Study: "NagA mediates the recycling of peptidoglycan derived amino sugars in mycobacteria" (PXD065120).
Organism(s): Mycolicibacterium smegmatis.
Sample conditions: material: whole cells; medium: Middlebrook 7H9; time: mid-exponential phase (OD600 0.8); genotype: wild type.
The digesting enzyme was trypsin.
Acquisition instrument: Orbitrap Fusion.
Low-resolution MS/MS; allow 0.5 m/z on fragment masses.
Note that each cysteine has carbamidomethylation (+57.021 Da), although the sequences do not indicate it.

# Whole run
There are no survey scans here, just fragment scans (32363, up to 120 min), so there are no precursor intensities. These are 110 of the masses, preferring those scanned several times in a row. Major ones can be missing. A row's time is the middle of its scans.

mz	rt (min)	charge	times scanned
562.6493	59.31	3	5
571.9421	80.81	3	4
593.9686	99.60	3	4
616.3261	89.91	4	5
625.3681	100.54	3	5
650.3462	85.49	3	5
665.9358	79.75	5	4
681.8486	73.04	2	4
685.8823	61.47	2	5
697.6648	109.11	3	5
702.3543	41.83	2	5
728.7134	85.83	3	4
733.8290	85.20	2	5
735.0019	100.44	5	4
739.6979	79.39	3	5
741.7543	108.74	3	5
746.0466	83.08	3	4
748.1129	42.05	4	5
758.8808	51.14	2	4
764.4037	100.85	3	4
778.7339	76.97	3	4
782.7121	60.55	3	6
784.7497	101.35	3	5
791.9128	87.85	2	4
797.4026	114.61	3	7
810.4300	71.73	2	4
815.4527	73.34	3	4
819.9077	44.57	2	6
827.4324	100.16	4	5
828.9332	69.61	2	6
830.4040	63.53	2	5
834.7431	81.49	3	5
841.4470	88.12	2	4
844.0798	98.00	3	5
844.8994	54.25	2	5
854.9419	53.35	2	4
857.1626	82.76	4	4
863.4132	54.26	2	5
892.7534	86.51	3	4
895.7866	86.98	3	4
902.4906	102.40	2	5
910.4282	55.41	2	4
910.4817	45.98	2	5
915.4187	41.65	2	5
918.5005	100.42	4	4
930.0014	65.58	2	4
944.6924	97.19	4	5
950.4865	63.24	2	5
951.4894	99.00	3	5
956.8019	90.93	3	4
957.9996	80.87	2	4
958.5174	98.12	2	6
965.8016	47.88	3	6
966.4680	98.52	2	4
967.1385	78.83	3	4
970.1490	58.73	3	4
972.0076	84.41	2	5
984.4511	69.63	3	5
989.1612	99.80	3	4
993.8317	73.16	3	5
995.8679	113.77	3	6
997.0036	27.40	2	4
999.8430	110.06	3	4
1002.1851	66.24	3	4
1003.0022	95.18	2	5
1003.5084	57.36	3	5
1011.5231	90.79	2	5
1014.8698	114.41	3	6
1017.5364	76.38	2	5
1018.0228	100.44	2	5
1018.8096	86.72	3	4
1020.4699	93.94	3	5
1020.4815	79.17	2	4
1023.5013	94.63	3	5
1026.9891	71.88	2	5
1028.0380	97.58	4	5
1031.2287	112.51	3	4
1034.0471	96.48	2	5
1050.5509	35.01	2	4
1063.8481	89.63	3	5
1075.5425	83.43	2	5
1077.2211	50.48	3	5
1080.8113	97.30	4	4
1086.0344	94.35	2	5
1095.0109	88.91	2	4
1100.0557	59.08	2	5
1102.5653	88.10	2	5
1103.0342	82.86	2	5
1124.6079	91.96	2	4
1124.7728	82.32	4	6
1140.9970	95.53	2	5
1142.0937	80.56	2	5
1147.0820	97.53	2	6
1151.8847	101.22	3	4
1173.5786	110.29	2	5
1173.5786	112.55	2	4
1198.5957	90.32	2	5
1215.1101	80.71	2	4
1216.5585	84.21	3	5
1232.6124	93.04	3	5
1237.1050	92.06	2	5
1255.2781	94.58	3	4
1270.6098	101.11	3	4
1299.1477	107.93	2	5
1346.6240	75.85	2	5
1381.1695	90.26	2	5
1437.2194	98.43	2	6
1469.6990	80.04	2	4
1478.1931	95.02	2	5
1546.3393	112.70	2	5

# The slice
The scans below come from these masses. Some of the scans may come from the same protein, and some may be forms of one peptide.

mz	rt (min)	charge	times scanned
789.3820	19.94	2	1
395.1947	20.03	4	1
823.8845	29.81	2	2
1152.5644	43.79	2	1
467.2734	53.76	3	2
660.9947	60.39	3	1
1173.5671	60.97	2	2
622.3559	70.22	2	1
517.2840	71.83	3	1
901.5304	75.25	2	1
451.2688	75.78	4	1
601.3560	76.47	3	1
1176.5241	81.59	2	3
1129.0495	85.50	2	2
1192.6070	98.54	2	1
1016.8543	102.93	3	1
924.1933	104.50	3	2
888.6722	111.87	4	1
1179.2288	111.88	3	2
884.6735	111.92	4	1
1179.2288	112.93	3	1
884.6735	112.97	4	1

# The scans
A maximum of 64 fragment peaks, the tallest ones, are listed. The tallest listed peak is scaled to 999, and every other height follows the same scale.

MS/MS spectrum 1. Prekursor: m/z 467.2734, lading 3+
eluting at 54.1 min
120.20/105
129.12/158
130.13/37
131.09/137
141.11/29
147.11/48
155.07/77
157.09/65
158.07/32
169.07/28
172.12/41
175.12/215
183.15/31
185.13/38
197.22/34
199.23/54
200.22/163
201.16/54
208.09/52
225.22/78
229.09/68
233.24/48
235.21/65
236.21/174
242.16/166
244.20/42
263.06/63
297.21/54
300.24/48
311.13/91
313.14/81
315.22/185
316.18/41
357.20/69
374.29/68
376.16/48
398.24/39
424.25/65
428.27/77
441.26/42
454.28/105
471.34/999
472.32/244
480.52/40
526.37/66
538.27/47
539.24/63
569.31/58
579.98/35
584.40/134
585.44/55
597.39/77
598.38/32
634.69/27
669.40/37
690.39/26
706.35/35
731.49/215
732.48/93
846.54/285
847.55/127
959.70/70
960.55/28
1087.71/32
Explained peaks:
ion	m/z
y1	175.12
y3	374.29
y4	471.34
y4^2	236.21
y5	584.40
y6	731.49
y7	846.54
y8	959.70
y8^2	480.52
y10	1087.71
y11^2	579.98
b2	242.16
b3	313.14
b5	441.26
b7	669.40
y4-NH3	454.28
b2-NH3	225.22
immonium F	120.20
y4+i	472.32
y5+i	585.44
y6+i	732.48
y7+i	847.55
y8+i	960.55
Candidate: IQAGALDFIPAKR, 99%

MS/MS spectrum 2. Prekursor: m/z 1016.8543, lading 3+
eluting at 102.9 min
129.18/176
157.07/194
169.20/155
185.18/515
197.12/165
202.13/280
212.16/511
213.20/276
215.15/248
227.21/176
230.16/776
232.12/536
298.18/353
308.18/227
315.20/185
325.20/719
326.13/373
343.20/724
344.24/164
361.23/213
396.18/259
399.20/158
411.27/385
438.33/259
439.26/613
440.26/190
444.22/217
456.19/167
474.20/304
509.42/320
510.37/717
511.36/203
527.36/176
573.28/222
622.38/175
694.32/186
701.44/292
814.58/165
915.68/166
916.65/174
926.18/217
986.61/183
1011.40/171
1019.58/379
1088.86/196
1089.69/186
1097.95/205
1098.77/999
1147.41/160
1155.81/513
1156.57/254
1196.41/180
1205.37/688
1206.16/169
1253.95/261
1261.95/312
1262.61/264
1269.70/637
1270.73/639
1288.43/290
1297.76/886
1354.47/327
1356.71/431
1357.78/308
Explained peaks:
ion	m/z
y2	232.12
y3	361.23
y4	474.20
y5	573.28
y6	701.44
y7	814.58
y8	915.68
y9	986.61
y12	1269.70
y13	1356.71
y21^2	1097.95
y22^2	1155.81
y23^2	1205.37
y24^2	1261.95
b2	230.16
b3	343.20
b5	527.36
b13	1297.76
y1-H2O	157.07
y2-NH3	215.15
b3-H2O	325.20
b4-H2O	438.33
b4-NH3	439.26
b6-H2O	622.38
a2	202.13
a3	315.20
b25^2 or y25-H2O^2	1288.43
b4-NH3+i	440.26
y12+i	1270.73
y13+i	1357.78
Candidate: QTLIALVDGTGLDEHESPGEATLQVIEGR, 99%

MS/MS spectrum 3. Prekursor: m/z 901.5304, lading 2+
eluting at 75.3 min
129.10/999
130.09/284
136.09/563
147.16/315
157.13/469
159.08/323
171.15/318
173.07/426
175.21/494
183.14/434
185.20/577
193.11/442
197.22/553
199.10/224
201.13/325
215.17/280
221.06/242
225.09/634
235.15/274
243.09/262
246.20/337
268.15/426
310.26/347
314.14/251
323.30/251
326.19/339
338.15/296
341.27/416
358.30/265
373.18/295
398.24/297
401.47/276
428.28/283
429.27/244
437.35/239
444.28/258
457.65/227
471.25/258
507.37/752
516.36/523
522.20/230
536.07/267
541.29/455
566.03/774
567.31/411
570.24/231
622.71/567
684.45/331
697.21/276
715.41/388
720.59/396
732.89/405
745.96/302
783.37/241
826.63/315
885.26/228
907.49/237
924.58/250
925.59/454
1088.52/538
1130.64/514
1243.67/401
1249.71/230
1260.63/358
Explained peaks:
ion	m/z
y1	147.16
y2	246.20
y14^2	732.89
b2	225.09
b3	338.15
b10^2	516.36
b11	1130.64
b11^2	566.03
b12	1243.67
y1-H2O	129.10
y4-H2O	428.28
a2	197.22
a3	310.26
Candidate: HSLHALADSVVLLTVVK, 90%

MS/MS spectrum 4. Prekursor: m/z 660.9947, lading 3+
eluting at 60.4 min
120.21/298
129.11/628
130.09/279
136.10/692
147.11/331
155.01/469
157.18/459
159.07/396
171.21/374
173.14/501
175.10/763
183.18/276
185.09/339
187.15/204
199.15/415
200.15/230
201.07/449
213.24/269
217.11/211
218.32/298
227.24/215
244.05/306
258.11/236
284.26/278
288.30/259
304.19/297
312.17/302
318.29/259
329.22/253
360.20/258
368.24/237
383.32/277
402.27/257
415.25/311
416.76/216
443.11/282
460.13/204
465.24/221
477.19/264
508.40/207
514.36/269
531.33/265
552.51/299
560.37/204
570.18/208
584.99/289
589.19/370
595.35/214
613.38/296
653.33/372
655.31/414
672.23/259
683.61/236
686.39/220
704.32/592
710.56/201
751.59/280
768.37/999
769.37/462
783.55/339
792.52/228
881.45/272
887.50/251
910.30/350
Explained peaks:
ion	m/z
y1	175.10
y5	653.33
y6	768.37
y7	881.45
b2	129.11
b4	329.22
b6	514.36
b7	613.38
b9	783.55
y1-H2O	157.18
b7-H2O	595.35
parent-H2O^3	655.31
immonium Y	136.10
y6+i	769.37
Candidate: AGVTANVVAPGYIDTEM[Oxidation]TR, 99%

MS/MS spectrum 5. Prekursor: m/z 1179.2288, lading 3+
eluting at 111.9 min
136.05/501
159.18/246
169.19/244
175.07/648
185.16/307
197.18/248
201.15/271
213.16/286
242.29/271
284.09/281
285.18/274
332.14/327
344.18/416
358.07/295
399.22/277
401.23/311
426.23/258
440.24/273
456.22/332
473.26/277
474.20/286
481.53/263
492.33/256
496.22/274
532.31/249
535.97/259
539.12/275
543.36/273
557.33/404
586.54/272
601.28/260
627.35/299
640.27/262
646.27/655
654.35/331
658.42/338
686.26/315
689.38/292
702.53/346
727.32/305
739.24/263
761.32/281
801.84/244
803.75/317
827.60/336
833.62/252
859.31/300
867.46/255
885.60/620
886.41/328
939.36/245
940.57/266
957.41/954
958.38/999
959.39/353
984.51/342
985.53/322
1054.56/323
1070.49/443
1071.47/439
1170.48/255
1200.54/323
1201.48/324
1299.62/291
Explained peaks:
ion	m/z
y2	213.16
y3	344.18
y4	401.23
y4^2	201.15
y5	532.31
y7	646.27
y8	761.32
y10	957.41
y11	1070.49
y11^2	535.97
b7	686.26
b11	984.51
y10-H2O	939.36
b5-H2O	440.24
b10-H2O or b18^2	867.46
immonium Y	136.05
Candidate: VGTAEEVAGAVSFLASEDASYIAGAVIPVDGGMGMGH, 90%

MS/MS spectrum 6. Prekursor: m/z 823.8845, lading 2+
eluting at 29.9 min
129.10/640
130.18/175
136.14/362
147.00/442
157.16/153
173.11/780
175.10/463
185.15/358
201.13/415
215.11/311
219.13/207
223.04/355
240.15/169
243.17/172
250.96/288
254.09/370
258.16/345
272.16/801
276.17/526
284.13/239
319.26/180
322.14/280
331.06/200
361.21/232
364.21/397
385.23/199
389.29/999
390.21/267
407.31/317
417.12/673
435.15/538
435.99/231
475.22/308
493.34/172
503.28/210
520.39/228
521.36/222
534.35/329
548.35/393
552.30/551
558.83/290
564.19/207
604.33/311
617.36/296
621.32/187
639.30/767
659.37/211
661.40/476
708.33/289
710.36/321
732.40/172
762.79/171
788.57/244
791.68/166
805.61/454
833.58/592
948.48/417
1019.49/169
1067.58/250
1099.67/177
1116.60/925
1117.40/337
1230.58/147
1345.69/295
Explained peaks:
ion	m/z
y1	175.10
y5	475.22
y6	604.33
y7	661.40
y8	732.40
y9	833.58
y10	948.48
y11	1019.49
y12	1116.60
y12^2	558.83
y13	1230.58
y14	1345.69
b2	201.13
y1-H2O	157.16
b3-H2O	284.13
a2	173.11
a5	503.28
b4 or y9^2	417.12
y12+i	1117.40
Candidate: TVTDNPADTAGEATAGR, 99%

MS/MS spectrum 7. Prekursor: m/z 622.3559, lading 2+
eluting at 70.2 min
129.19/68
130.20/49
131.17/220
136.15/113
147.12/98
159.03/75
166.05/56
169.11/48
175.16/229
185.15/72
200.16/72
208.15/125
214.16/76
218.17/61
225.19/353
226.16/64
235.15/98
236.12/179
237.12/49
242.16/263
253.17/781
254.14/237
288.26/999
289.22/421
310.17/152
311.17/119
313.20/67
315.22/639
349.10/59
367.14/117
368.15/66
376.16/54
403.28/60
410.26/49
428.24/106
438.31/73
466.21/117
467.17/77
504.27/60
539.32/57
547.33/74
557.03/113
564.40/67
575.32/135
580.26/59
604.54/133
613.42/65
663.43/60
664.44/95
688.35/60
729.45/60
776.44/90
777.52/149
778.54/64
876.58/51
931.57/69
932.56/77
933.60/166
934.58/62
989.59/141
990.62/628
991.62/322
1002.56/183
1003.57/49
Against scan 1, the neutral mass is about 156.10 Da lighter. Recurring here: that scan's b2 and b3. Shifted by that mass: that scan's y3 to 218.17 (y2 here), y4 to 315.22 (y3 here), y5 to 428.24 (y4 here), y6 to 575.32 (y5 here), y10 to 931.57 (y9 here).
Explained peaks:
ion	m/z
y1	147.12
y2	218.17
y3	315.22
y4	428.24
y5	575.32
y9	931.57
y9^2	466.21
y10	1002.56
b2	242.16
b3	313.20
y1-H2O	129.19
y2-H2O	200.16
y4-H2O	410.26
b2-NH3	225.19
a2	214.16
parent-H2O^2	613.42
y10+i	1003.57
Candidate: IQAGALDFIPAK, 98%

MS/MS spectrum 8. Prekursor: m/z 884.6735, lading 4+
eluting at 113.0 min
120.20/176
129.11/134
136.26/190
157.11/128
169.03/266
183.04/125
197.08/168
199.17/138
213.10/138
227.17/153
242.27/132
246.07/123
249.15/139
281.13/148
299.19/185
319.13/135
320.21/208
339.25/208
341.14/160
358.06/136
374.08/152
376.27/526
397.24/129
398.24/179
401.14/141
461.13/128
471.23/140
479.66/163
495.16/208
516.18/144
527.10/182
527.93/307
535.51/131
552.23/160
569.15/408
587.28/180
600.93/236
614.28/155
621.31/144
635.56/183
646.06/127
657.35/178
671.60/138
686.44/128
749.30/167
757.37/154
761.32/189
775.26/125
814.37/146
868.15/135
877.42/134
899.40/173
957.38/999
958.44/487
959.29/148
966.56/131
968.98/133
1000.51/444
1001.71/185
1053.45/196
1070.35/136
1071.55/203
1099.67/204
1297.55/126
Same neutral mass as scan 5, at another charge. The peaks in common include scan 5's b7, y2, y4, y7, y8, y10 and y11.
Explained peaks:
ion	m/z
y2	213.10
y4	401.14
y7	646.06
y8	761.32
y10	957.38
y11	1070.35
y14	1297.55
b2	157.11
b6	587.28
b7	686.44
b8	757.37
b9	814.37
b12	1071.55
b6-H2O	569.15
b11-H2O	966.56
a2	129.11
immonium F	120.20
immonium Y	136.26
y10+i	958.44
Candidate: VGTAEEVAGAVSFLASEDASYIAGAVIPVDGGMGMGH, 90%

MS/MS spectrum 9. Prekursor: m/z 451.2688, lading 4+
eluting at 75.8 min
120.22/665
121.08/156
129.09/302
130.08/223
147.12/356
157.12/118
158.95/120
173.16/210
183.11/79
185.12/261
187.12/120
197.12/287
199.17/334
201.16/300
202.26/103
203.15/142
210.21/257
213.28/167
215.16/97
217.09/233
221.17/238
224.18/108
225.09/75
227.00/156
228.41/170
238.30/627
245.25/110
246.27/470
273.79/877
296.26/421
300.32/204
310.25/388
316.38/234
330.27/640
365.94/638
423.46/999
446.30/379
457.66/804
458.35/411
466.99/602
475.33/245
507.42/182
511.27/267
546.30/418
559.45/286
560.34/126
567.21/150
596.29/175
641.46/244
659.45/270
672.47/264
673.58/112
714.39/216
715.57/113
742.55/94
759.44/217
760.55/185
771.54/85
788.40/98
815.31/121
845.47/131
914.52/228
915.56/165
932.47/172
Same neutral mass as scan 3, in a different charge state. The peaks in common include that scan's b2, y1 and y2.
Explained peaks:
ion	m/z
y1	147.12
y2	246.27
y3^2	173.16
y4	446.30
y5	559.45
y6	672.47
y7	771.54
b2	225.09
b4	475.33
b4^2	238.30
b5	546.30
b5^2	273.79
b6	659.45
b6^2	330.27
b7^2	365.94
b8	845.47
b8^2	423.46
b9	932.47
b9^2	466.99
y1-H2O	129.09
b10-H2O^2	507.42
a2	197.12
a3	310.25
y5+i	560.34
y6+i	673.58
Candidate: HSLHALADSVVLLTVVK, 99%

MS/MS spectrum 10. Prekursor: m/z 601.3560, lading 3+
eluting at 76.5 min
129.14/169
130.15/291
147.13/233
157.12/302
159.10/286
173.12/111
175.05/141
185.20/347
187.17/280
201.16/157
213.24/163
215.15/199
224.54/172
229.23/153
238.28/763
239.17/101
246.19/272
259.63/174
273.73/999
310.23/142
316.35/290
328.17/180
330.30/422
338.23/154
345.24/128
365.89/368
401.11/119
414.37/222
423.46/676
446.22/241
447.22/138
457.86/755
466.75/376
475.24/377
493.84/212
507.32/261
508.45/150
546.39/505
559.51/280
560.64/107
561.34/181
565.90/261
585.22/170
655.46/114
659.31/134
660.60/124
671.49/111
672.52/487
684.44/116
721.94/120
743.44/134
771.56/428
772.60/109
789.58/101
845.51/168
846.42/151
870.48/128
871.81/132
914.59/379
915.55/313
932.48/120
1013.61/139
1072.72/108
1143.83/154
Same neutral mass as scan 3, in a different charge state. The peaks in common include that scan's b3, b11^2, y1 and y2.
Explained peaks:
ion	m/z
y1	147.13
y2	246.19
y3	345.24
y3^2	173.12
y4	446.22
y5	559.51
y6	672.52
y7	771.56
y8	870.48
y10	1072.72
y11	1143.83
y15^2	789.58
b3	338.23
b4	475.24
b4^2	238.28
b5	546.39
b5^2	273.73
b6	659.31
b6^2	330.30
b7^2	365.89
b8	845.51
b8^2	423.46
b9	932.48
b9^2	466.75
b11^2	565.90
y1-H2O	129.14
y1-NH3	130.15
b8-H2O^2	414.37
b9-H2O^2	457.86
b10-H2O^2	507.32
a3	310.23
y6-NH3 or y13-H2O^2	655.46
y5+i	560.64
y7+i	772.60
Candidate: HSLHALADSVVLLTVVK, 99%

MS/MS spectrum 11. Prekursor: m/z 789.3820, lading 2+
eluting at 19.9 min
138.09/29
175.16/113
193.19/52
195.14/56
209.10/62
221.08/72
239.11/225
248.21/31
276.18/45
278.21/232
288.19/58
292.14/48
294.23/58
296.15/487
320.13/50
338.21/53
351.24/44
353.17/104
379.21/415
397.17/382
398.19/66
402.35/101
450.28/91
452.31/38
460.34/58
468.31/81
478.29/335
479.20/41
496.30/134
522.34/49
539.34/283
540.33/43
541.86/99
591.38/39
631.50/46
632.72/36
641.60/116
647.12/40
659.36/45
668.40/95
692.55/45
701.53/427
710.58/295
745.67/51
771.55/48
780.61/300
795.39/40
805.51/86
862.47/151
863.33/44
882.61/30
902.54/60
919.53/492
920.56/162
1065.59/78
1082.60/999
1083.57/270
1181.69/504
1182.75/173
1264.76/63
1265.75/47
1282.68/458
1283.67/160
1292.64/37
Explained peaks:
ion	m/z
y1	175.16
y2	288.19
y3	402.35
y4	539.34
y5	668.40
y6	805.51
y7	862.47
y8	919.53
y8^2	460.34
y9	1082.60
y9^2	541.86
y10	1181.69
y10^2	591.38
y11	1282.68
y12^2	710.58
b3	296.15
b4	397.17
b5	496.30
b6	659.36
y4-NH3	522.34
y8-NH3	902.54
y9-NH3	1065.59
y11-H2O	1264.76
y12-H2O^2	701.53
b3-H2O	278.21
b4-H2O	379.21
b5-H2O	478.29
a5	468.31
a6	631.50
parent-H2O^2	780.61
b4+i	398.19
b5-H2O+i	479.20
y4+i	540.33
y7+i	863.33
y8+i	920.56
y9+i	1083.57
y10+i	1182.75
y11-H2O+i	1265.75
y11+i	1283.67
Candidate: SAHTVYGGHEHNLR, 99%

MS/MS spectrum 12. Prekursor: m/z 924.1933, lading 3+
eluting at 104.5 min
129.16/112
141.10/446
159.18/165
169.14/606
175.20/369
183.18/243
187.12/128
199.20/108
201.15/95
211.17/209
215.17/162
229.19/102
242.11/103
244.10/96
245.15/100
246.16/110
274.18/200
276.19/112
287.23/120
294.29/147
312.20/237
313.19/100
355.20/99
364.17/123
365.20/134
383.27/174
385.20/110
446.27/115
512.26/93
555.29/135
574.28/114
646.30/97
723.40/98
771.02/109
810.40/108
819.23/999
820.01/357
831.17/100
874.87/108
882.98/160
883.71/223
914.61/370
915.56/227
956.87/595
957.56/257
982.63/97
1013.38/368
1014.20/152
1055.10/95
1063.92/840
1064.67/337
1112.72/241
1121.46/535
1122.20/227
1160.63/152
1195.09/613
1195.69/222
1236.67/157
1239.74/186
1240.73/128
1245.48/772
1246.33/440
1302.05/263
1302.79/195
Explained peaks:
ion	m/z
y1	175.20
y2	246.16
y5	555.29
y8	914.61
y11	1239.74
y15^2	819.23
y16^2	882.98
y17^2	956.87
y18^2	1013.38
y19^2	1063.92
y20^2	1121.46
y21^2	1195.09
y22^2	1245.48
y23^2	1302.05
b2	169.14
b4	383.27
y2-NH3	229.19
b4-H2O	365.20
b5-H2O	512.26
a2	141.10
y8+i	915.56
y11+i	1240.73
Candidate: APITFDTLFKPGSRPLDVIFPIVAR, 99%

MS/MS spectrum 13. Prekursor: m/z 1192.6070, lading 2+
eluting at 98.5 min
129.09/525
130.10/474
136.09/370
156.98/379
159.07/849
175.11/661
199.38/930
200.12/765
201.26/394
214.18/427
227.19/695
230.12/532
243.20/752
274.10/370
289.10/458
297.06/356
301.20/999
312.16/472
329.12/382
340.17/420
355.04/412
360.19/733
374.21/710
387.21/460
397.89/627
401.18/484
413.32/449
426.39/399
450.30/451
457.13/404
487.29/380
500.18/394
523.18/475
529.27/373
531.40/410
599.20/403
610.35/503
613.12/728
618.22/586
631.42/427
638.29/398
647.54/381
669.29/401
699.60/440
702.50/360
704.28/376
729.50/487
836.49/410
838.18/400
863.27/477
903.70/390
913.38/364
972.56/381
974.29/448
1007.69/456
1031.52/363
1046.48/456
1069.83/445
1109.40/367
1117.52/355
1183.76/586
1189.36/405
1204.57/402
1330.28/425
Explained peaks:
ion	m/z
y3	289.10
y4	360.19
y5	523.18
y8	836.49
y10	1007.69
b2	227.19
b3	374.21
b4	487.29
b6	631.42
y1-H2O	129.09
y2-H2O	200.12
parent-H2O^2	1183.76
immonium Y	136.09
immonium W	159.07
Candidate: IIFIGSVSGM[Oxidation]WGIGNQANYAAAK, 90%

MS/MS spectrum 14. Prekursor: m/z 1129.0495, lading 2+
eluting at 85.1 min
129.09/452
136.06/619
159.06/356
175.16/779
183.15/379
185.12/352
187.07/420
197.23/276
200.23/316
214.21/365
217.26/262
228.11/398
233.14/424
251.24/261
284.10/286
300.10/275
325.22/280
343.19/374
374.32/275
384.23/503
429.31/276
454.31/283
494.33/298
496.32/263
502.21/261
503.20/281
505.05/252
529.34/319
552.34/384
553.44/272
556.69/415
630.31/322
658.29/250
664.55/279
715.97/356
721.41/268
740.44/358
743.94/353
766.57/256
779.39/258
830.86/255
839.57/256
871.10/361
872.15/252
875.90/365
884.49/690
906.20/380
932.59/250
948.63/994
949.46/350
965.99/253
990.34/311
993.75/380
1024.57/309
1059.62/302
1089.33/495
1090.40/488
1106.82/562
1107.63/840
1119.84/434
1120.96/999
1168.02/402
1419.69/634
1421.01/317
Explained peaks:
ion	m/z
y1	175.16
y6	664.55
y9	993.75
y10	1106.82
y16^2	948.63
b2	233.14
b5-NH3	630.31
a6	766.57
parent-H2O^2	1119.84
parent-NH3^2	1120.96
Candidate: MTEERFEEVINTNLTGAFR, 90%

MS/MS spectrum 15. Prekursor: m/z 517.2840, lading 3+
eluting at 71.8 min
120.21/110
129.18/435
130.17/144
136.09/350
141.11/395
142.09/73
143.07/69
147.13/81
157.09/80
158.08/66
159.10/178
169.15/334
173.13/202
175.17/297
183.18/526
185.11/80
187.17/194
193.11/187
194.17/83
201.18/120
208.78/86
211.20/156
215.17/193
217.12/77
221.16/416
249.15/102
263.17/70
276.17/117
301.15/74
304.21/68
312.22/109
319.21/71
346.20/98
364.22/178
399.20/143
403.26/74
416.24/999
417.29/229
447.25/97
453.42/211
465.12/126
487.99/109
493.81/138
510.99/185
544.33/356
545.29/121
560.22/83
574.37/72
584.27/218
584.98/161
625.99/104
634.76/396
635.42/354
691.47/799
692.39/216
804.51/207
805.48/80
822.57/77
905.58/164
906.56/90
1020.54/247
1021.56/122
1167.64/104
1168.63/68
Against scan 12, this peptide measures about 1220.73 Da lighter. Recurring here: that scan's b2 and y1. Shifted by that mass, divided by the ion's charge: scan 12's y15^2 to 208.78 (y4^2 here), y17^2 to 346.20 (y6^2 here), y19^2 to 453.42 (y8^2 here), y20^2 to 510.99 (y9^2 here), y21^2 to 584.27 (y10^2 here).
Explained peaks:
ion	m/z
y1	175.17
y3	319.21
y4	416.24
y4^2	208.78
y5	544.33
y6^2	346.20
y7	804.51
y8	905.58
y8^2	453.42
y9	1020.54
y9^2	510.99
y10	1167.64
y10^2	584.27
y11^2	634.76
y13^3	493.81
b2	169.15
y1-H2O	157.09
y3-H2O	301.15
y4-NH3	399.20
y11-H2O^2	625.99
a2	141.11
y6 or y12^2	691.47
immonium F	120.21
y4+i	417.29
y5+i	545.29
y7+i	805.48
y8+i	906.56
y9+i	1021.56
y10+i	1168.63
Candidate: APITFDTLFKPGSR, 99%

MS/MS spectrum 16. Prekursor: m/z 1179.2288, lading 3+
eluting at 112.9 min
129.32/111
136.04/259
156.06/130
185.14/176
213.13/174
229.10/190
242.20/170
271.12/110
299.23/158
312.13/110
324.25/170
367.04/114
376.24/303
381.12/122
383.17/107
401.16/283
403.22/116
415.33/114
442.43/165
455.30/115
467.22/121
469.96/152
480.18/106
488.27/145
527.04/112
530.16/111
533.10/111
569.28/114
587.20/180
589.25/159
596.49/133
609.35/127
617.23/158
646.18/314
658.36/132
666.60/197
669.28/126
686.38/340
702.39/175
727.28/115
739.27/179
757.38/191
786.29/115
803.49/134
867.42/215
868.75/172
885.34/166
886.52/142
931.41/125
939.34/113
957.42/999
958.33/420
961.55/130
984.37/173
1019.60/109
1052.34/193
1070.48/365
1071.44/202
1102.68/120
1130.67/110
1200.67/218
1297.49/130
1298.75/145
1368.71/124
The same precursor as scan 5. The peaks in common include that scan's b7, b11, y2, y4, y7, y10 and y11.
Explained peaks:
ion	m/z
y1	156.06
y2	213.13
y4	401.16
y6	589.25
y7	646.18
y8^2	381.12
y10	957.42
y11	1070.48
y14	1297.49
y15	1368.71
b6	587.20
b7	686.38
b8	757.38
b10	885.34
b11	984.37
y4-H2O	383.17
y10-H2O	939.34
b6-H2O	569.28
b8-H2O	739.27
b13-H2O	1200.67
a7	658.36
b18^2 or b10-H2O	867.42
immonium Y	136.04
y10+i	958.33
Candidate: VGTAEEVAGAVSFLASEDASYIAGAVIPVDGGMGMGH, 90%

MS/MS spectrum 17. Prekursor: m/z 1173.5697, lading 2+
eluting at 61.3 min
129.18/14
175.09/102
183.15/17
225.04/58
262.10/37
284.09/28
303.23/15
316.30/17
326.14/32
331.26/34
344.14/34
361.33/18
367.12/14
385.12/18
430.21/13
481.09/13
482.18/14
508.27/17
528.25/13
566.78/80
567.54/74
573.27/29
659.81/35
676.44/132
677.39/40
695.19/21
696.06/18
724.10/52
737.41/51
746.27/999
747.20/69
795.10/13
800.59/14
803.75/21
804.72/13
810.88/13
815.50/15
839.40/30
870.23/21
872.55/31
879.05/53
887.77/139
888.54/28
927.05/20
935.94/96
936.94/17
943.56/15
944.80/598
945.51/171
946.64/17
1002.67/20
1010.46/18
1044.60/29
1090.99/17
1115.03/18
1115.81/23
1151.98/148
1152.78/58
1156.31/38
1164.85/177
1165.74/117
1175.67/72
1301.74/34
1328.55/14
Explained peaks:
ion	m/z
y1	175.09
y2	262.10
y4	508.27
y6	676.44
y11^2	566.78
y13^2	659.81
y15^2	746.27
y18^2	887.77
y19^2	944.80
b5	573.27
y8-NH3	872.55
y10-NH3	1044.60
y13-NH3	1301.74
b2-H2O	225.04
b3-H2O	326.14
b7-NH3	724.10
b8-NH3	839.40
y19-H2O^2 or y19-NH3^2	935.94
parent-H2O^2	1164.85
y6+i	677.39
Candidate: [Acetyl]-TVTDNPADTAGEATAGRPAFVSR, 99%

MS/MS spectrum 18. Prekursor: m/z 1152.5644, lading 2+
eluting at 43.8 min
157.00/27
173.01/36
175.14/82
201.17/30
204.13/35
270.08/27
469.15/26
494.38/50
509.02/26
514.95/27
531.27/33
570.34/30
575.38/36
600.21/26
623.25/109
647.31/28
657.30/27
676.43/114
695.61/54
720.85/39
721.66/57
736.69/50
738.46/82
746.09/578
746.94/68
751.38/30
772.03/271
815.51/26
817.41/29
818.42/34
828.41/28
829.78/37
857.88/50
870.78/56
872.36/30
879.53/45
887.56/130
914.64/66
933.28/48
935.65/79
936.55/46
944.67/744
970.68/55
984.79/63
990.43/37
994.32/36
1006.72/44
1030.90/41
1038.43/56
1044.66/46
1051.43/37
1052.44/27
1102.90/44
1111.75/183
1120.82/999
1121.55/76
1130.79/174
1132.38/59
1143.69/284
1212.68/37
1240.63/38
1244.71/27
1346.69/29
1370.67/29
Relative to scan 17, this peptide measures about 42.01 Da lighter. Shared peaks include that scan's y1, y6, y15^2 and y19^2. Shifted by that mass: scan 17's b5 to 531.27.
Explained peaks:
ion	m/z
y1	175.14
y6	676.43
y14^2	695.61
y15^2	746.09
y19^2	944.67
b2	201.17
b5	531.27
y7-NH3	815.51
y10-NH3	1044.66
y12-NH3	1244.71
a2	173.01
a6	600.21
y18^2 or a9	887.56
parent-H2O^2	1143.69
Candidate: TVTDNPADTAGEATAGRPAFVSR, 90%

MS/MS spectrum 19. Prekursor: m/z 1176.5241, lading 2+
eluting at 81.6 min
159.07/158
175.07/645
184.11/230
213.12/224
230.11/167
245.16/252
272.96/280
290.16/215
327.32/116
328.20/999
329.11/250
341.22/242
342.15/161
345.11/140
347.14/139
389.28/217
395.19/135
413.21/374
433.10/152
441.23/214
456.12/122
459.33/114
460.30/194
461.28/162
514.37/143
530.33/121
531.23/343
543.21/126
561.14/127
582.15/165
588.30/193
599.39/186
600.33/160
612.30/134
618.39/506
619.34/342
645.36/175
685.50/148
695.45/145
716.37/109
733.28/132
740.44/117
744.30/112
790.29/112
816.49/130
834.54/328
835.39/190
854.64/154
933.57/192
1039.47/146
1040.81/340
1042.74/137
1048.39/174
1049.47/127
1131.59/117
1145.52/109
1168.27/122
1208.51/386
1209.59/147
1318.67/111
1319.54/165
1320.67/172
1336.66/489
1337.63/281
Explained peaks:
ion	m/z
y1	175.07
y2	290.16
y3	389.28
y4	460.30
y5	531.23
y6	618.39
y7	733.28
y8	834.54
y9	933.57
y10	1048.39
y11	1208.51
y12	1336.66
y19^2	1040.81
y5-NH3	514.37
y7-NH3	716.37
y8-H2O	816.49
y12-H2O	1318.67
y12-NH3	1319.54
b3-H2O	184.11
b7-H2O	582.15
b8-H2O	695.45
a4	245.16
a8	685.50
y8+i	835.39
y10+i	1049.47
y11+i	1209.59
y12-NH3+i	1320.67
y12+i	1337.63
Candidate: GSGAPDDLFGVQCDVTDSAAVDR, 99%

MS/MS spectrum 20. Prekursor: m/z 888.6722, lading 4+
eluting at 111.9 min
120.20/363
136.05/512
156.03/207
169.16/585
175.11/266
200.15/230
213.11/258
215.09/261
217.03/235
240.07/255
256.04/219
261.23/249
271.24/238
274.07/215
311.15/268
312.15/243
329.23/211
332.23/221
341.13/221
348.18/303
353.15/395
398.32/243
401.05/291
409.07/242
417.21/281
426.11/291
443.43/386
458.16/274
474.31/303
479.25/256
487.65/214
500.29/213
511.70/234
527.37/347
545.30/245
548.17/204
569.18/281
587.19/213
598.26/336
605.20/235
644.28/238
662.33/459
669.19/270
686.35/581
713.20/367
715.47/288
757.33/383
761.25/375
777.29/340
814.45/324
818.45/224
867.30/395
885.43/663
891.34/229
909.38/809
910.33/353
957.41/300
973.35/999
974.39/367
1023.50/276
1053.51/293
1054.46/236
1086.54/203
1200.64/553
Explained peaks:
ion	m/z
y1	156.03
y2	213.11
y4	417.21
y5	548.17
y6	605.20
y7	662.33
y8	777.29
y10	973.35
y11	1086.54
b4	329.23
b5	458.16
b7	686.35
b8	757.33
b9	814.45
b10	885.43
b18^2	867.30
y7-H2O	644.28
b3-H2O	240.07
b4-H2O	311.15
b6-H2O	569.18
b12-H2O	1053.51
b13-H2O	1200.64
b6 or y6-H2O	587.19
immonium F	120.20
immonium Y	136.05
y10+i	974.39
b12-H2O+i	1054.46
Candidate: VGTAEEVAGAVSFLASEDASYIAGAVIPVDGGMGM[Oxidation]GH, 50% / VGTAEEVAGAVSFLASEDASYIAGAVIPVDGGM[Oxidation]GMGH, 40%

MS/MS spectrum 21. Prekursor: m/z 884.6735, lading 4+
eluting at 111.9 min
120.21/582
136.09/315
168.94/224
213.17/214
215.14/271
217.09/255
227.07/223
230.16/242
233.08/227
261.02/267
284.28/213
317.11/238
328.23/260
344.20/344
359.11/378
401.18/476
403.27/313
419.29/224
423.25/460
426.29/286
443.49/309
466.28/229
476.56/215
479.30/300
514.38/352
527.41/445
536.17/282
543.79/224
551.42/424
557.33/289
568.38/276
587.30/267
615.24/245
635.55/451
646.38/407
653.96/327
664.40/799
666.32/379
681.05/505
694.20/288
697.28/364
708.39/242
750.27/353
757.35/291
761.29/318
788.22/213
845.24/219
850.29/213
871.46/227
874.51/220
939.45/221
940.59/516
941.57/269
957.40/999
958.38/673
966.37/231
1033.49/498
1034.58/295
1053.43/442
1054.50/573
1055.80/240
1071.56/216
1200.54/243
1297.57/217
The same precursor as scan 8. Shared peaks include that scan's b8, b12, y2, y4, y7, y8, y10 and y14.
Explained peaks:
ion	m/z
y2	213.17
y3	344.20
y4	401.18
y7	646.38
y8	761.29
y10	957.40
y10^2	479.30
y14	1297.57
b6	587.30
b8	757.35
b12	1071.56
y10-H2O	939.45
b13-H2O	1200.54
a3	230.16
immonium F	120.21
immonium Y	136.09
y10+i	958.38
Candidate: VGTAEEVAGAVSFLASEDASYIAGAVIPVDGGMGMGH, 90%

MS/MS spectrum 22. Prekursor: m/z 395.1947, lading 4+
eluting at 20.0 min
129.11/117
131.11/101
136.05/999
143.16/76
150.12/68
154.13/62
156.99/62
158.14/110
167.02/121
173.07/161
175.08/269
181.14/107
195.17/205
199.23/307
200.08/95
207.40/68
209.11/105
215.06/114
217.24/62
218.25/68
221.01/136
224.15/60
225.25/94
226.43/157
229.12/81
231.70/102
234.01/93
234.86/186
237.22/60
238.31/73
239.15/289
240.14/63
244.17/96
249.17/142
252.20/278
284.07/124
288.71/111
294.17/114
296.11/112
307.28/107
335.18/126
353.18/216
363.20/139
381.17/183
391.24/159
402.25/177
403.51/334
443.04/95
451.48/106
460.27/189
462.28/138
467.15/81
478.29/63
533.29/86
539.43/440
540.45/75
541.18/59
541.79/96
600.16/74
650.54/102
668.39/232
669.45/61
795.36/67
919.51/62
Same neutral mass as scan 11, in a different charge state and at about the same time. The peaks in common include that scan's b3, y1, y3, y4, y5, y8, y8^2 and y9^2.
Explained peaks:
ion	m/z
y1	175.08
y3	402.25
y4	539.43
y5	668.39
y6^2	403.51
y8	919.51
y8^2	460.27
y9^2	541.79
b3	296.11
b4^2	199.23
y1-NH3	158.14
b5-H2O	478.29
a2	131.11
immonium Y	136.05
y4+i	540.45
y5+i	669.45
Candidate: SAHTVYGGHEHNLR, 99%

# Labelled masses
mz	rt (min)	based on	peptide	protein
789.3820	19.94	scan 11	SAHTVYGGHEHNLR	Cupin domain protein (A0R452)
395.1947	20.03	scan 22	SAHTVYGGHEHNLR	Cupin domain protein (A0R452)
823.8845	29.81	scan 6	TVTDNPADTAGEATAGR	mabA
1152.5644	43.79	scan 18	TVTDNPADTAGEATAGRPAFVSR	mabA
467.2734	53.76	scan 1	IQAGALDFIPAKR	mabA
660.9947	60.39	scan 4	AGVTANVVAPGYIDTEM[Oxidation]TR	mabA
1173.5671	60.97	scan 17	[Acetyl]-TVTDNPADTAGEATAGRPAFVSR	mabA
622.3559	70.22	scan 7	IQAGALDFIPAK	mabA
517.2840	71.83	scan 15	APITFDTLFKPGSR	Immunogenic protein MPB64/MPT64 (A0QRB0)
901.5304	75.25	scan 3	HSLHALADSVVLLTVVK	Cupin domain protein (A0R452)
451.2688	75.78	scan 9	HSLHALADSVVLLTVVK	Cupin domain protein (A0R452)
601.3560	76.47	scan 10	HSLHALADSVVLLTVVK	Cupin domain protein (A0R452)
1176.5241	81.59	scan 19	GSGAPDDLFGVQCDVTDSAAVDR	mabA
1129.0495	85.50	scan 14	MTEERFEEVINTNLTGAFR	mabA
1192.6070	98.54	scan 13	IIFIGSVSGM[Oxidation]WGIGNQANYAAAK	mabA
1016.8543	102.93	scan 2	QTLIALVDGTGLDEHESPGEATLQVIEGR	Cupin domain protein (A0R452)
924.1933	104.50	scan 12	APITFDTLFKPGSRPLDVIFPIVAR	Immunogenic protein MPB64/MPT64 (A0QRB0)
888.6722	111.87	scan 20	VGTAEEVAGAVSFLASEDASYIAGAVIPVDGGMGM[Oxidation]GH (site uncertain)	mabA
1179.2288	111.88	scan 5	VGTAEEVAGAVSFLASEDASYIAGAVIPVDGGMGMGH	mabA
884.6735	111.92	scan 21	VGTAEEVAGAVSFLASEDASYIAGAVIPVDGGMGMGH	mabA
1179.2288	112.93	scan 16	VGTAEEVAGAVSFLASEDASYIAGAVIPVDGGMGMGH	mabA
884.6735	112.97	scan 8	VGTAEEVAGAVSFLASEDASYIAGAVIPVDGGMGMGH	mabA

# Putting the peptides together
- Scans 1, 4, 5, 6, 7, 8, 13, 14, 16, 17, 18, 19, 20 and 21: 9 peptides of 3-oxoacyl-[acyl-carrier-protein] reductase MabA (mabA, P71534). These scans cover residues 2-24, 56-78, 108-126, 143-165, 182-200 and 206-255 of its 255 residues.
- Scans 2, 3, 9, 10, 11 and 22: 3 peptides of Cupin domain protein (MSMEG_5707, A0R452). These scans cover residues 28-70 and 95-111 of its 117 residues.
- Scans 12 and 15: 2 peptides of Immunogenic protein MPB64/MPT64 (MSMEG_1051, A0QRB0). These scans cover residues 145-169 of its 233 residues.